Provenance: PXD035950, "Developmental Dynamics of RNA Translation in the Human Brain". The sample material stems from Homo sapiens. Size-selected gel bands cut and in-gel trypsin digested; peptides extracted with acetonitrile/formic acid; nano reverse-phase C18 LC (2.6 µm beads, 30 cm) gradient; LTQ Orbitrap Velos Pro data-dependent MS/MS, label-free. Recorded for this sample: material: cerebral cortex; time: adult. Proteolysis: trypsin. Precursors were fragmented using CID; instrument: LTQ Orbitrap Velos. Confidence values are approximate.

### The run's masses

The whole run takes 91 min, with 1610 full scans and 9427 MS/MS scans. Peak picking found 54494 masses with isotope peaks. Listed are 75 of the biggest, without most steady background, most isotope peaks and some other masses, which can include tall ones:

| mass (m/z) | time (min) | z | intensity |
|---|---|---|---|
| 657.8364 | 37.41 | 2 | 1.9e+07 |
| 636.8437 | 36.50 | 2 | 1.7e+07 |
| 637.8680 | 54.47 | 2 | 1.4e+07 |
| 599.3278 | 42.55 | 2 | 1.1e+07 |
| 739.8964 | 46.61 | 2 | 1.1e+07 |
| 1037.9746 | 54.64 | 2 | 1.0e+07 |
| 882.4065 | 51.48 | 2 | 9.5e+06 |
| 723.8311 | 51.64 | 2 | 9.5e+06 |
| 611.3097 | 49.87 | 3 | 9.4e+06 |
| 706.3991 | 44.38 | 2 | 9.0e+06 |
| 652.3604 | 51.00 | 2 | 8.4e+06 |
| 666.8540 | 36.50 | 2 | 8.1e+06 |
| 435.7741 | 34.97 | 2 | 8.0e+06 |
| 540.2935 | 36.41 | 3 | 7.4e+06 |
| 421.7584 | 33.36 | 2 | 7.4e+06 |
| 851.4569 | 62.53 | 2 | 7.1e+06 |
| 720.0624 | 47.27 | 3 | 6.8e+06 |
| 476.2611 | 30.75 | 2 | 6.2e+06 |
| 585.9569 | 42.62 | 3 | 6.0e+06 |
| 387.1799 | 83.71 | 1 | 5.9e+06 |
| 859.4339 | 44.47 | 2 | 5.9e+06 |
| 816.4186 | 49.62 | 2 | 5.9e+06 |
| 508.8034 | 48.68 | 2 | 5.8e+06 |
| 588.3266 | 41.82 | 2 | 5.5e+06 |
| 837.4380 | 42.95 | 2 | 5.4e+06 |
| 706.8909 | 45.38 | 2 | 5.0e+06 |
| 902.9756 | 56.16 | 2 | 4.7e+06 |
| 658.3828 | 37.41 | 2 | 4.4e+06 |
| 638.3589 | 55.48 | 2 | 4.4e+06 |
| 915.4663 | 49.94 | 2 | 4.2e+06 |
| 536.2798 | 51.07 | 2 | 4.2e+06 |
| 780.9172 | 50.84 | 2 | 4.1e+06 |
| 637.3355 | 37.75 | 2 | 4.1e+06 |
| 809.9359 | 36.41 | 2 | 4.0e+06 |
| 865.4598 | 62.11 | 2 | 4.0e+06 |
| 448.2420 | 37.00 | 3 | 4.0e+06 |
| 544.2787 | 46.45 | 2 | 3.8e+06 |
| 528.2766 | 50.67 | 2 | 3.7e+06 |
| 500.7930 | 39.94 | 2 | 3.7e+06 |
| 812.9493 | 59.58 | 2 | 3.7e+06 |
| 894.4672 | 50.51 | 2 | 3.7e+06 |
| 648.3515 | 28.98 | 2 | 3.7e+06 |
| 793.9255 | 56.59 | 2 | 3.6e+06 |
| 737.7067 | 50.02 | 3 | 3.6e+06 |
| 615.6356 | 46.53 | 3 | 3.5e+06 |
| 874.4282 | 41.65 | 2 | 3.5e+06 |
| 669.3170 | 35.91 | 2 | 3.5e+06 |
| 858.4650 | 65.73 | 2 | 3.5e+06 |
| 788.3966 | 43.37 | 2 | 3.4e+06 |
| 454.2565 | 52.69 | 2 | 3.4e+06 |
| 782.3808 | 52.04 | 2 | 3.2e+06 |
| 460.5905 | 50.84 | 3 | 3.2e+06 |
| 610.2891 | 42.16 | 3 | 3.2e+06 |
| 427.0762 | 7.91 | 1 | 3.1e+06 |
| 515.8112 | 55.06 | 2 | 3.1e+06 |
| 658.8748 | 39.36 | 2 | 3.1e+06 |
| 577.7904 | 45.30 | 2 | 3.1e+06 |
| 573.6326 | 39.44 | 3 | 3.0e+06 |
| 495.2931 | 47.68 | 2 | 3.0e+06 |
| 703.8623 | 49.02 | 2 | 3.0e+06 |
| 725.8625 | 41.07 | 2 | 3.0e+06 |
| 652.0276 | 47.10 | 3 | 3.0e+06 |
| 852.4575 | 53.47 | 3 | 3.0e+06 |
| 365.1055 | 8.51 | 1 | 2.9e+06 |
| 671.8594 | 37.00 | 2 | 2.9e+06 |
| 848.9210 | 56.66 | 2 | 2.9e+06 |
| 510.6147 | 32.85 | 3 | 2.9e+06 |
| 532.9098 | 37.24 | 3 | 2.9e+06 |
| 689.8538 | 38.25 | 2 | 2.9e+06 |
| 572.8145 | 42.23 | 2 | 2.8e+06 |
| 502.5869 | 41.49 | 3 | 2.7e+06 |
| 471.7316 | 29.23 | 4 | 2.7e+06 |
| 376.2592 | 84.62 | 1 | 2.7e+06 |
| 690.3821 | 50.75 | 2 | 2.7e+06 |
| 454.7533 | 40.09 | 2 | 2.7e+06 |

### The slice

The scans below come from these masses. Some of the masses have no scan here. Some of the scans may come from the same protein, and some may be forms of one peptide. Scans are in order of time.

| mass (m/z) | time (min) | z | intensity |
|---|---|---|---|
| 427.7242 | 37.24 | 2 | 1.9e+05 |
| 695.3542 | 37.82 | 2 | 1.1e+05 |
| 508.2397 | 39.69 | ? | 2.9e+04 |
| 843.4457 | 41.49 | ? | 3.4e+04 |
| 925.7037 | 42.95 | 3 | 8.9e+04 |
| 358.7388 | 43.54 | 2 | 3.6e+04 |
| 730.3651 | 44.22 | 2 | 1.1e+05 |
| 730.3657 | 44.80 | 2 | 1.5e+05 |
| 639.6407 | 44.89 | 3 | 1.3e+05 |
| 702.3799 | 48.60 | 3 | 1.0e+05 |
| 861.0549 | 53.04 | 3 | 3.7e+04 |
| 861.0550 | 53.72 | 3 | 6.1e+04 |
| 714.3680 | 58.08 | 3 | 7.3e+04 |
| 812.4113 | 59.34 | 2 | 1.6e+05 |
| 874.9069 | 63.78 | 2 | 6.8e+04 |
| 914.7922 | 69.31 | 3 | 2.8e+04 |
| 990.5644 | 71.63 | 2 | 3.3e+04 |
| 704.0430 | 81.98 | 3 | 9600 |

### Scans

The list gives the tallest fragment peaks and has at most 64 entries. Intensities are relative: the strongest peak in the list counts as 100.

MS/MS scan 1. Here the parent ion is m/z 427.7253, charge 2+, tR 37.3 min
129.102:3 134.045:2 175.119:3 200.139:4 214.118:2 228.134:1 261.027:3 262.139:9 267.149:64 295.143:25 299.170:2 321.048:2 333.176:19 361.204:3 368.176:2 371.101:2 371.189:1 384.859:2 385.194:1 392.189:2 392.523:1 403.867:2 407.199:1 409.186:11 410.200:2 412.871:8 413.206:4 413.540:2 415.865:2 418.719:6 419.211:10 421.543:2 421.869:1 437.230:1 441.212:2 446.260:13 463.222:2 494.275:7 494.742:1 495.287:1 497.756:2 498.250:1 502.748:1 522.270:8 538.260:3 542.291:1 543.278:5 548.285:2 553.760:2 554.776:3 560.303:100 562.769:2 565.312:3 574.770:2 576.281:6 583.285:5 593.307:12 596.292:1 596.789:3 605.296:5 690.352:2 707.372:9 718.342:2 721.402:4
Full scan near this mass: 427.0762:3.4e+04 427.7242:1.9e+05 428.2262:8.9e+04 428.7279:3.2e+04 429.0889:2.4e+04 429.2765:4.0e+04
Peptide call: FFNIAKD (confidence 0.99)
Matched peaks: y1 at 134.045, internal-AK at 200.139, internal-NI at 228.134, y2 at 262.139, a2 at 267.149, b2 at 295.143, internal-NIA at 299.170, y3 at 333.176, b6++ at 361.204, b3 at 409.186, parent-H2O++ at 418.719, parent-NH3++ at 419.211, y4 at 446.260, a4 at 494.275, b4 at 522.270, y5-H2O at 542.291, y5-NH3 at 543.278, y5 at 560.303, a5 at 565.312, b5-NH3 at 576.281, b5 at 593.307, y6 at 707.372, b6 at 721.402

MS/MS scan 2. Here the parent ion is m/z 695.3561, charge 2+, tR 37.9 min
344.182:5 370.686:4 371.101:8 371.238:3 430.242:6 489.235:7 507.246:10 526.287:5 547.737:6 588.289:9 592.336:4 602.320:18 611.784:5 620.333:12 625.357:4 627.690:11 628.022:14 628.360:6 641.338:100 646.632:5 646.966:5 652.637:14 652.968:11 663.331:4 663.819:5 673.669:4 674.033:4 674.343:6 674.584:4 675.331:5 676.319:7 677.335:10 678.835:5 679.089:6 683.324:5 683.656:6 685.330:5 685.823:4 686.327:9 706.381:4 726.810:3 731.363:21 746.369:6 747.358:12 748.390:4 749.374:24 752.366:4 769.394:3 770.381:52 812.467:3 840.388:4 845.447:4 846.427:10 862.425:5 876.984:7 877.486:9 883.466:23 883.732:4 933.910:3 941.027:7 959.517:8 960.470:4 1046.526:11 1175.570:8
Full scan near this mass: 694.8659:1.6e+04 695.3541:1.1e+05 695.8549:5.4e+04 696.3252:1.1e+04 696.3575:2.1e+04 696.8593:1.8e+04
Peptide call: TIEYLQ(+0.98)PNPASR (confidence 0.99)
Matched peaks: b3 at 344.182, y4 at 430.242, b4-H2O at 489.235, b4 at 507.246, y10++ at 588.289, a5 at 592.336, b5-H2O at 602.320, b5 at 620.333, y6 at 641.338, b6-H2O at 731.363, b6 at 749.374, y7-H2O at 752.366, y7 at 770.381, b7 at 846.427, y8 at 883.466, b8 at 960.470, y9 at 1046.526, y10 at 1175.570

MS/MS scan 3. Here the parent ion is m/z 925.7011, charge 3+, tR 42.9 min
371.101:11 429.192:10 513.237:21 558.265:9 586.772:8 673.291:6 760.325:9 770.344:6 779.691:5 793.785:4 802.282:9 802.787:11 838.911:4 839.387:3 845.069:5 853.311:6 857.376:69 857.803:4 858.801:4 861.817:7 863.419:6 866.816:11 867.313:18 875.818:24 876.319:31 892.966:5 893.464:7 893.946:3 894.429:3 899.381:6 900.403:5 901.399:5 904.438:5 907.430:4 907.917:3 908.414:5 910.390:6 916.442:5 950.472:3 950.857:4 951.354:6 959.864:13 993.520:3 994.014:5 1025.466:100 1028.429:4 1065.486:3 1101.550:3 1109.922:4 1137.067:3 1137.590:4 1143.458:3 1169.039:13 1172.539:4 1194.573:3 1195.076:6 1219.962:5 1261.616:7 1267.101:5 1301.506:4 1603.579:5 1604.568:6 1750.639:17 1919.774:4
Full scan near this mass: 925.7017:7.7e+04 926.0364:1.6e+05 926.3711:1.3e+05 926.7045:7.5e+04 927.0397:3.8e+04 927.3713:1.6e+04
Peptide call: SYSRFEEEDDDDDFPAPSDGYYR (confidence 0.90)
Matched peaks: y7++ at 429.192, y9++ at 513.237, y4 at 558.265, y10++ at 586.772, y5 at 673.291, y6 at 760.325, b6 at 770.344, b13++ at 802.282, b13++ 13C at 802.787, y7 at 857.376, b14-H2O++ at 866.816, b14-NH3++ at 867.313, b14++ at 875.818, b14++ 13C at 876.319, b7 at 899.381, b16-H2O++ at 950.857, b16-NH3++ at 951.354, b16++ at 959.864, y9 at 1025.466, b8 at 1028.429, b9 at 1143.458, y10 at 1172.539, b14 at 1750.639

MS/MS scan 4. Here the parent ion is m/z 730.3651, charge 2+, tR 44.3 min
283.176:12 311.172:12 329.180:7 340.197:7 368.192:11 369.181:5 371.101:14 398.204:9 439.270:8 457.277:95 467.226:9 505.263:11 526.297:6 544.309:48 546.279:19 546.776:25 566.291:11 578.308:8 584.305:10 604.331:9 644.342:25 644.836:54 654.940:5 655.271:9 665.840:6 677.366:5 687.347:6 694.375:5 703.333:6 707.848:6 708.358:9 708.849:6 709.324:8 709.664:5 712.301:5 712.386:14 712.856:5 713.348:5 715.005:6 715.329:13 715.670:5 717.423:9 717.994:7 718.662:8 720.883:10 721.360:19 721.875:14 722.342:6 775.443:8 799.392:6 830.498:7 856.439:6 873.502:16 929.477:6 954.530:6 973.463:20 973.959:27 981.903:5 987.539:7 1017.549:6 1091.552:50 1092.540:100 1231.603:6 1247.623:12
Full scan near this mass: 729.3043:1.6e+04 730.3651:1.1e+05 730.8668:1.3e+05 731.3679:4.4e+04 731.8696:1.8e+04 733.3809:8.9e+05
Peptide call: unassigned

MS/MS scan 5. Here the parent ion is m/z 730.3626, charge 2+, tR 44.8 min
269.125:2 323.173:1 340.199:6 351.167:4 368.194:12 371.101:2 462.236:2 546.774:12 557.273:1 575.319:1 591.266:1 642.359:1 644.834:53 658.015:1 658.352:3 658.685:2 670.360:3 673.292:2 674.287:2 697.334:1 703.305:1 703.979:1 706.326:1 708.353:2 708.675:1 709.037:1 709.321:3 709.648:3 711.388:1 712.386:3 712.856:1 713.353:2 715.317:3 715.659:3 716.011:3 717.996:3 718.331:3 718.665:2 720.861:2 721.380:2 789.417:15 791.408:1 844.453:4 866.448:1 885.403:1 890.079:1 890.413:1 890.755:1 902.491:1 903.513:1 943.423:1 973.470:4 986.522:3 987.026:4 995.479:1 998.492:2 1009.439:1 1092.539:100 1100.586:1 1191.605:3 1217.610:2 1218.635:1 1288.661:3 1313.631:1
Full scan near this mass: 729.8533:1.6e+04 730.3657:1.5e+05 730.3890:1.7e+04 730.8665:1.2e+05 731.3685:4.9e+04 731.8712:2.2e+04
Peptide call: GNPVPQ(+0.98)QYLWEK (confidence 0.90) / GNPVPQQ(+0.98)YLWEK (confidence 0.10)
Localization is not certain.
Matched peaks under the best match: b3 at 269.125, a4 at 340.199, b4-NH3 at 351.167, b4 at 368.194, y3 at 462.236, y8++ at 546.774, y4 at 575.319, y10++ at 644.834, y6 at 866.448, y7 at 995.479, b9 at 998.492, y8 at 1092.539, y9 at 1191.605, y10 at 1288.661, b11 at 1313.631

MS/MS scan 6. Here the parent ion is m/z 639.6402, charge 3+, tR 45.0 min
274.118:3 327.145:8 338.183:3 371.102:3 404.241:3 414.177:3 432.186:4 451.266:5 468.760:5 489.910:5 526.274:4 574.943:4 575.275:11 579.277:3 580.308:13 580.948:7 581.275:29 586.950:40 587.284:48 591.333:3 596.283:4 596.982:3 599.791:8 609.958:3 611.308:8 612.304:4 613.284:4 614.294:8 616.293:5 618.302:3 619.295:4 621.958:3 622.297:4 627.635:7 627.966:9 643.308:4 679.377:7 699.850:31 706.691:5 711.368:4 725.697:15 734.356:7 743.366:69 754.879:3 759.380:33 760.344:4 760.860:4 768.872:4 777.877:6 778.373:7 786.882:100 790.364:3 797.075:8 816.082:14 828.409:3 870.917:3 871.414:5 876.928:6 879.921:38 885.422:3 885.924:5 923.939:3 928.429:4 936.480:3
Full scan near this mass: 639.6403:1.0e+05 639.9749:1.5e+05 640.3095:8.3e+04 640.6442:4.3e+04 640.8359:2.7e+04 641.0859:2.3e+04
Peptide call: ASWSSLSM(+15.99)DEKVELYR (confidence 0.99)
Matched peaks: internal-SW at 274.118, b3-H2O at 327.145, y2 at 338.183, y6++ at 404.241, b4-H2O at 414.177, b4 at 432.186, y3 at 451.266, y7++ at 468.760, y8++ at 526.274, y4 at 580.308, y14+++ at 586.950, y14+++ 13C at 587.284, y9++ at 599.791, y10-CH4SO++ at 611.308, b6-H2O at 614.294, y10++ at 643.308, y5 at 679.377, y11++ at 699.850, y12-CH4SO++ at 711.368, y12-H2O++ at 734.356, y12++ at 743.366, y13-CH4SO++ at 754.879, y13-H2O++ at 777.877, y13-NH3++ at 778.373, y13++ at 786.882, b14++ at 790.364, y14-H2O++ at 870.917, y14-NH3++ at 871.414, y14++ at 879.921

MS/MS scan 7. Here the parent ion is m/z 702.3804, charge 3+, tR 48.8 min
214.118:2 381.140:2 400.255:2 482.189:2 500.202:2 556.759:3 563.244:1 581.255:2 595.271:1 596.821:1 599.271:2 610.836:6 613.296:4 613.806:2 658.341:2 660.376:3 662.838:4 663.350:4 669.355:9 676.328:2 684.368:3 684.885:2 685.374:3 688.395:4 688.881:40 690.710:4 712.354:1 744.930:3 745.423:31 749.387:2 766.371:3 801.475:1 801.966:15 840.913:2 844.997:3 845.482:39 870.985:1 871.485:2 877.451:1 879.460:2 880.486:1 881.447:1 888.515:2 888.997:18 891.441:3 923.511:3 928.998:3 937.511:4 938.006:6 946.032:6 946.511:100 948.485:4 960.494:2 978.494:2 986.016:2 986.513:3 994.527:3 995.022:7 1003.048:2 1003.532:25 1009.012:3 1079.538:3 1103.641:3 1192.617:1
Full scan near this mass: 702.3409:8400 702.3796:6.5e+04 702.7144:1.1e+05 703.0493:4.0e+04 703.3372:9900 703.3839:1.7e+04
Peptide call: VNN(+0.98)SSLIGVGYTQ(+0.98)TLRPGVK (confidence 0.98)
Matched peaks: b2 at 214.118, y4 at 400.255, b6-NH3 at 599.271, y11++ at 610.836, y12++ at 660.376, y19+++ at 669.355, y13++ at 688.881, b7-NH3 at 712.354, y14++ at 745.423, y15++ at 801.966, y16++ at 845.482, y17-NH3++ at 880.486, y17++ at 888.997, y18-H2O++ at 937.511, y18-NH3++ at 938.006, y18++ at 946.511, y19-H2O++ at 994.527, y19-NH3++ at 995.022, y19++ at 1003.532

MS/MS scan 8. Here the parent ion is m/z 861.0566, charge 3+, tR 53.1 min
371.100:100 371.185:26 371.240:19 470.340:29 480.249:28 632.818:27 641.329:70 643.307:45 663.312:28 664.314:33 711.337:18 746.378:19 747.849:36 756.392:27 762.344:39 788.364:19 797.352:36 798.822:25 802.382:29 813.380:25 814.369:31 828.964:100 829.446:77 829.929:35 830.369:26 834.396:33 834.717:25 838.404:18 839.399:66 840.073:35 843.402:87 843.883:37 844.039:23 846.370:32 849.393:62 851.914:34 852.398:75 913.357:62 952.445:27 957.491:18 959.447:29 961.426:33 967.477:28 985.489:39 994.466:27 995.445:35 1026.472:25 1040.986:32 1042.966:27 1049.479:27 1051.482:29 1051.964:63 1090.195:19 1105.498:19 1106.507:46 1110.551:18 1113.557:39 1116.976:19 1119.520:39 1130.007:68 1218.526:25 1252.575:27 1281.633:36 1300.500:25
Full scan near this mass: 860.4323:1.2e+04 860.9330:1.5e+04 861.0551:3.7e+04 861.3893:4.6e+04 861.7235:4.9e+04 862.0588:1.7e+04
Peptide call: DHEDSSLQ(+0.98)WSNPAQQTLYFGEK (confidence 0.75)
Matched peaks: y4 at 480.249, y11-NH3++ at 632.818, y11++ at 641.329, y5 at 643.307, y6 at 756.392, b14++ at 798.822, b8 at 913.357, b17-NH3++ at 961.426, y8-H2O at 967.477, y8 at 985.489, b18-NH3++ at 1042.966, y9 at 1113.557, y11 at 1281.633, b11 at 1300.500

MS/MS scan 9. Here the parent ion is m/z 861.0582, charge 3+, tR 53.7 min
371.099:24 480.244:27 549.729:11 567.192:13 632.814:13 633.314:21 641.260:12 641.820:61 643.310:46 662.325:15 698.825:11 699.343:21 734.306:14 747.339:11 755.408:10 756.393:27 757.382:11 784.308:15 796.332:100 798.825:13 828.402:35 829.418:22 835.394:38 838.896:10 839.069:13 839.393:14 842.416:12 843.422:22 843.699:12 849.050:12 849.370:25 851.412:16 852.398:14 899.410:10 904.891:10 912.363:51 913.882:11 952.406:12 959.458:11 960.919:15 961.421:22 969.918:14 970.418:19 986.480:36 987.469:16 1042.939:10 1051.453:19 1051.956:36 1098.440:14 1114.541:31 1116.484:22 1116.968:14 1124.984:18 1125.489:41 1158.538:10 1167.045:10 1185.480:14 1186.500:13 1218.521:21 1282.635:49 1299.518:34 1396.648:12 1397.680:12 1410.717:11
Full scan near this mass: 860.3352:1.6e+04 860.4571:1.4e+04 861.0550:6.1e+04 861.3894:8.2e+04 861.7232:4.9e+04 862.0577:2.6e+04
Peptide call: DHEDSSLQWSNPAQQ(+0.98)TLYFGEK (confidence 0.95)
Matched peaks: y4 at 480.244, b9++ at 549.729, y11-H2O++ at 632.814, y11-NH3++ at 633.314, b11-H2O++ at 641.260, y11++ at 641.820, y5 at 643.310, b13++ at 734.306, y6 at 756.393, b7 at 784.308, y14++ at 835.394, y15++ at 899.410, b8 at 912.363, b17-H2O++ at 960.919, b17-NH3++ at 961.421, b17++ at 969.918, b17++ 13C at 970.418, y8 at 986.480, b18-NH3++ at 1042.939, b18++ at 1051.453, b18++ 13C at 1051.956, b9 at 1098.440, y9 at 1114.541, b19-NH3++ at 1116.484, b19++ at 1124.984, b19++ 13C at 1125.489, b10 at 1185.480, y11 at 1282.635, b11 at 1299.518, y12 at 1396.648

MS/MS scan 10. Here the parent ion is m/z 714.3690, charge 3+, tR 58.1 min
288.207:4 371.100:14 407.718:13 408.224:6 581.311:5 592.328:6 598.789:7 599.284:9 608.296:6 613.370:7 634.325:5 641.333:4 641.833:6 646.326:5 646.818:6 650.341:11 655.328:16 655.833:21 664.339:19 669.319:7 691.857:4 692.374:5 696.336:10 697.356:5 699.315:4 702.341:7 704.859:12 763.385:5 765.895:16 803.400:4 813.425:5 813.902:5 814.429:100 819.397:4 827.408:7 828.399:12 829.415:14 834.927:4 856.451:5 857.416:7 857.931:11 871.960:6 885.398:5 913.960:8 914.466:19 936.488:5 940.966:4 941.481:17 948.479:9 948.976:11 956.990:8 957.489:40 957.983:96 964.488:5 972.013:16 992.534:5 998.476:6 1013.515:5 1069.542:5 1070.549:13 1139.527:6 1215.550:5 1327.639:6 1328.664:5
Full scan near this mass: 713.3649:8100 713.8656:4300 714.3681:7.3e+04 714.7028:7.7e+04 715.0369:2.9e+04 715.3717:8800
Peptide call: NLSLSGHVGFDSLPDQ(+0.98)LVNK (confidence 0.35) / NLSLSGHVGFDSLPDQLVN(+0.98)K (confidence 0.25)
Localization is not certain.
Matched peaks under the best match: y7++ at 407.718, b12-H2O++ at 598.789, b12-NH3++ at 599.284, b13-H2O++ at 655.328, b13-NH3++ at 655.833, b13++ at 664.339, y15++ at 813.902, y7 at 814.429, y16++ at 857.416, y17++ at 913.960, b18++ at 940.966, y18-H2O++ at 948.479, y18-NH3++ at 948.976, y18++ at 957.489, b13 at 1327.639

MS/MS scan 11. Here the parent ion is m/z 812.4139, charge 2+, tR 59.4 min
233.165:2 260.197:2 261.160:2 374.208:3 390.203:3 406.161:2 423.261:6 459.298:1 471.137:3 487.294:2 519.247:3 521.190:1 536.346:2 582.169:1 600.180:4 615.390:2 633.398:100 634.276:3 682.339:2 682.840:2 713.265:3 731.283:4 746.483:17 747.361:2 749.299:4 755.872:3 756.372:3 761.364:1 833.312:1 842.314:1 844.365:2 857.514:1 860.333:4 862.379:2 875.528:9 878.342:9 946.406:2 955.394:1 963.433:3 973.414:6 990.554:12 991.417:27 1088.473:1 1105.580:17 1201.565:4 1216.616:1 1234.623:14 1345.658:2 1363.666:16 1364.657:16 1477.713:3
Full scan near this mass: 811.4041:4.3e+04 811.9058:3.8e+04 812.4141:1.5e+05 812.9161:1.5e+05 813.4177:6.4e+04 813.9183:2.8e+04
Peptide call: LFQ(+0.98)EDDEIPLYLK (confidence 0.99)
Matched peaks: a2 at 233.165, y2 at 260.197, b2 at 261.160, internal-PLY at 374.208, b3 at 390.203, internal-FQ(+0.98)E at 406.161, y3 at 423.261, internal-IPLY at 487.294, b4 at 519.247, internal-FQ(+0.98)ED at 521.190, y4 at 536.346, y5 at 633.398, b5 at 634.276, y11++ at 682.339, y11++ 13C at 682.840, y6 at 746.483, y12-NH3++ at 747.361, b6 at 749.299, y12++ at 755.872, y12++ 13C at 756.372, y7-H2O at 857.514, b7-H2O at 860.333, y7 at 875.528, b7 at 878.342, b8-H2O at 973.414, y8 at 990.554, b9 at 1088.473, y9 at 1105.580, b10 at 1201.565, y10-H2O at 1216.616, y10 at 1234.623, y11-H2O at 1345.658, y11 at 1363.666, b12 at 1477.713

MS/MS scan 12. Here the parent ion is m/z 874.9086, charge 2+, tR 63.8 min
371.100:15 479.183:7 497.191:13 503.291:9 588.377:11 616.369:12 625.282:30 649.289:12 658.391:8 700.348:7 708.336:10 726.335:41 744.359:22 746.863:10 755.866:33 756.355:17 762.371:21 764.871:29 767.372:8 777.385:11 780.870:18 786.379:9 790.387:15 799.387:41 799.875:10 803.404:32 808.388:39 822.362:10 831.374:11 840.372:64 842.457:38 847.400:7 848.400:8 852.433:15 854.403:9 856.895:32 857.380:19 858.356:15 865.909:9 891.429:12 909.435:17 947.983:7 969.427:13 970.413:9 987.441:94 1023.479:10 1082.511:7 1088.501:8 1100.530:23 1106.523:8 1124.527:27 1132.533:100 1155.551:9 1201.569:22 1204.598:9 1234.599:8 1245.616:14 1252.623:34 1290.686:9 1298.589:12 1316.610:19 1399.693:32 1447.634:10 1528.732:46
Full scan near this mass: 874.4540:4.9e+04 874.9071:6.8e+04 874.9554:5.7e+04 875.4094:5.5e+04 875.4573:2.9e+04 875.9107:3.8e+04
Peptide call: STLMDTLFNTKFESD (confidence 0.99)
Matched peaks: y4-H2O at 479.183, y4 at 497.191, y5 at 625.282, b6 at 649.289, b12++ at 700.348, y6 at 726.335, b7-H2O at 744.359, b13-H2O++ at 755.866, b13-NH3++ at 756.355, b7 at 762.371, b13++ at 764.871, y13++ at 780.870, b14-H2O++ at 799.387, b14-NH3++ at 799.875, b14++ at 808.388, y7-H2O at 822.362, y7 at 840.372, parent-H2O++ at 865.909, b8-H2O at 891.429, b8 at 909.435, y8-H2O at 969.427, y8-NH3 at 970.413, y8 at 987.441, b9 at 1023.479, y9-H2O at 1082.511, y9 at 1100.530, b10-H2O at 1106.523, b10 at 1124.527, y10 at 1201.569, b11-H2O at 1234.599, b11 at 1252.623, y11-H2O at 1298.589, y11 at 1316.610, b12 at 1399.693, y12 at 1447.634, b13 at 1528.732

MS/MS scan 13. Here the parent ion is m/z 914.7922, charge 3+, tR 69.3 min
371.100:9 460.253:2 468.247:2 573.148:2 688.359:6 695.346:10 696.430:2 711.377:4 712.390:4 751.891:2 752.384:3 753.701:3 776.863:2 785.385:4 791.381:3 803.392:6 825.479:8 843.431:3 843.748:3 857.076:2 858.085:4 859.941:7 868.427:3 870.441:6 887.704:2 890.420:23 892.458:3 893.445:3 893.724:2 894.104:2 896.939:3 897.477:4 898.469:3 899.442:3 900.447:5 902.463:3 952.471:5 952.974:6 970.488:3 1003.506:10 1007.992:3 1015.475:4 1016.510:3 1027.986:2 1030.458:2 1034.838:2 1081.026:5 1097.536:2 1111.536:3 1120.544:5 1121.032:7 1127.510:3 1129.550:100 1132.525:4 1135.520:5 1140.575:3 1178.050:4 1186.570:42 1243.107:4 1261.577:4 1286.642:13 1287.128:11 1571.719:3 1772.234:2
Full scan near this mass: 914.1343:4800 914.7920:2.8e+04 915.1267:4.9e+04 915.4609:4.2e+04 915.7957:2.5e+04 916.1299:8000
Peptide call: GISLNPEQWSQLKEQ(+0.98)ISDIDDAVR (confidence 0.98)
Matched peaks: y4 at 460.253, b5-NH3 at 468.247, y6 at 688.359, y12++ at 695.346, b7 at 711.377, y13++ at 751.891, y7-H2O at 785.385, y7 at 803.392, y22+++ at 858.085, b15++ at 870.441, y8 at 890.420, y16++ at 952.471, y16++ 13C at 952.974, b17++ at 970.488, y9 at 1003.506, y17-NH3++ at 1007.992, y17++ at 1016.510, b18++ at 1027.986, y18++ at 1081.026, y19-H2O++ at 1120.544, y19-NH3++ at 1121.032, y19++ at 1129.550, y20-NH3++ at 1178.050, y20++ at 1186.570, y21++ at 1243.107, y11 at 1261.577, y22++ at 1286.642

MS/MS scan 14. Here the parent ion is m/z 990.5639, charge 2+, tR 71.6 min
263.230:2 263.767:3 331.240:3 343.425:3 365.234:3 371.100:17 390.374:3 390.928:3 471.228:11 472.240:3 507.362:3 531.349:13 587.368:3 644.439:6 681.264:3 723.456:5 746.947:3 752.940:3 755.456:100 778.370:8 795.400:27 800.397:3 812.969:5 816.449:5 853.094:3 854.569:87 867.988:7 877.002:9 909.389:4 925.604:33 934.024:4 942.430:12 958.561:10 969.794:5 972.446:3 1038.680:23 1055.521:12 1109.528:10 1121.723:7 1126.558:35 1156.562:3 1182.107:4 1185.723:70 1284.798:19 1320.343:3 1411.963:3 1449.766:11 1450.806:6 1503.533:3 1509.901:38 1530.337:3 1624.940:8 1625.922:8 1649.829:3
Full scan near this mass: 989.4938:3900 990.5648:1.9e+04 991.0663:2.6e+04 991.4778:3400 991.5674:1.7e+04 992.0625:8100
Peptide call: INQDPQVM(+15.99)LAPLISIALK (confidence 0.99)
Matched peaks: y3 at 331.240, b4 at 471.228, y5 at 531.349, y6 at 644.439, y14-CH4SO++ at 723.456, y14-NH3++ at 746.947, y14++ at 755.456, b7-NH3 at 778.370, b7 at 795.400, y15++ at 812.969, y8 at 854.569, y16-H2O++ at 867.988, y16++ at 877.002, y9 at 925.604, y17++ at 934.024, b8 at 942.430, parent-CH4SO++ at 958.561, y10 at 1038.680, b9 at 1055.521, b10-NH3 at 1109.528, y11-CH4SO at 1121.723, b10 at 1126.558, y11 at 1185.723, y12 at 1284.798, b13 at 1449.766, y14 at 1509.901, y15 at 1624.940

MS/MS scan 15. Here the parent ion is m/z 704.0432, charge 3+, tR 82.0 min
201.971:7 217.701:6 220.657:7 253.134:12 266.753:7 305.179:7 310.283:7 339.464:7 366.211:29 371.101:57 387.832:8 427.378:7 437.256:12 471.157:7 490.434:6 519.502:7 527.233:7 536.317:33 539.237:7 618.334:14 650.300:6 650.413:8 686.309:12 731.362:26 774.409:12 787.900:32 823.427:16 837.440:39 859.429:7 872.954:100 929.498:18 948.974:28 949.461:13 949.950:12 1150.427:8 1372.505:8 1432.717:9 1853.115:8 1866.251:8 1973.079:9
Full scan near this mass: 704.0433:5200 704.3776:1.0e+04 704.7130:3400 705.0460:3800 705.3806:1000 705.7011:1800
Peptide call: GHSGFFPINYVEILVALPH (confidence 0.80)
Matched peaks: y2 at 253.134, y3 at 366.211, y4 at 437.256, y5 at 536.317, b13++ at 731.362, b14++ at 787.900, b15++ at 837.440, b16++ at 872.954, b17++ at 929.498

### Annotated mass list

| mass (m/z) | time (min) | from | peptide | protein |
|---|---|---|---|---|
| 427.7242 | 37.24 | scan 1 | FFNIAKD | NFASC |
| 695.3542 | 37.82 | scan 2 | TIEYLQ(+0.98)PNPASR | SH3GL2 (or a close relative) |
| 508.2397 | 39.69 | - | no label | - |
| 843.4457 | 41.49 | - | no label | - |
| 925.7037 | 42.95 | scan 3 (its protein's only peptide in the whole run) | SYSRFEEEDDDDDFPAPSDGYYR | SV2A (rests on one peptide) |
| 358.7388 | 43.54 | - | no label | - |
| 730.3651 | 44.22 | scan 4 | no label | - |
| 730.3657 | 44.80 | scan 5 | GNPVPQ(+0.98)QYLWEK (site uncertain) | CADM3 |
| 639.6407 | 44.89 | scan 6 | ASWSSLSM(+15.99)DEKVELYR | COX4I1 |
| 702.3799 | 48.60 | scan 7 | VNN(+0.98)SSLIGVGYTQ(+0.98)TLRPGVK | VDAC2 |
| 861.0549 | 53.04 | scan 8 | DHEDSSLQ(+0.98)WSNPAQQTLYFGEK (uncertain) | CADM3, if the peptide is right |
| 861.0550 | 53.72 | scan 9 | DHEDSSLQWSNPAQQ(+0.98)TLYFGEK | CADM3 |
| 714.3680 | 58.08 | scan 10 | NLSLSGHVGFDSLPDQ(+0.98)LVNK (only a guess) | SEPTIN11, if the peptide is right |
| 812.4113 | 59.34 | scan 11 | LFQ(+0.98)EDDEIPLYLK | COX7A2 |
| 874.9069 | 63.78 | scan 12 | STLMDTLFNTKFESD | SEPTIN11 |
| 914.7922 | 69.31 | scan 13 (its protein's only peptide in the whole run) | GISLNPEQWSQLKEQ(+0.98)ISDIDDAVR | SUB1 (rests on one peptide) |
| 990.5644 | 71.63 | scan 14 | INQDPQVM(+15.99)LAPLISIALK | PGM1 |
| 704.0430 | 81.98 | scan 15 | GHSGFFPINYVEILVALPH (uncertain) | SH3GL2, if the peptide is right |

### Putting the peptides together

- Scans 5 and 9: 2 peptides of Cell adhesion molecule 3 (CADM3, Q8N126). These scans cover residues 54-75 and 258-269 of its 398 residues. Scan 8 may belong here too.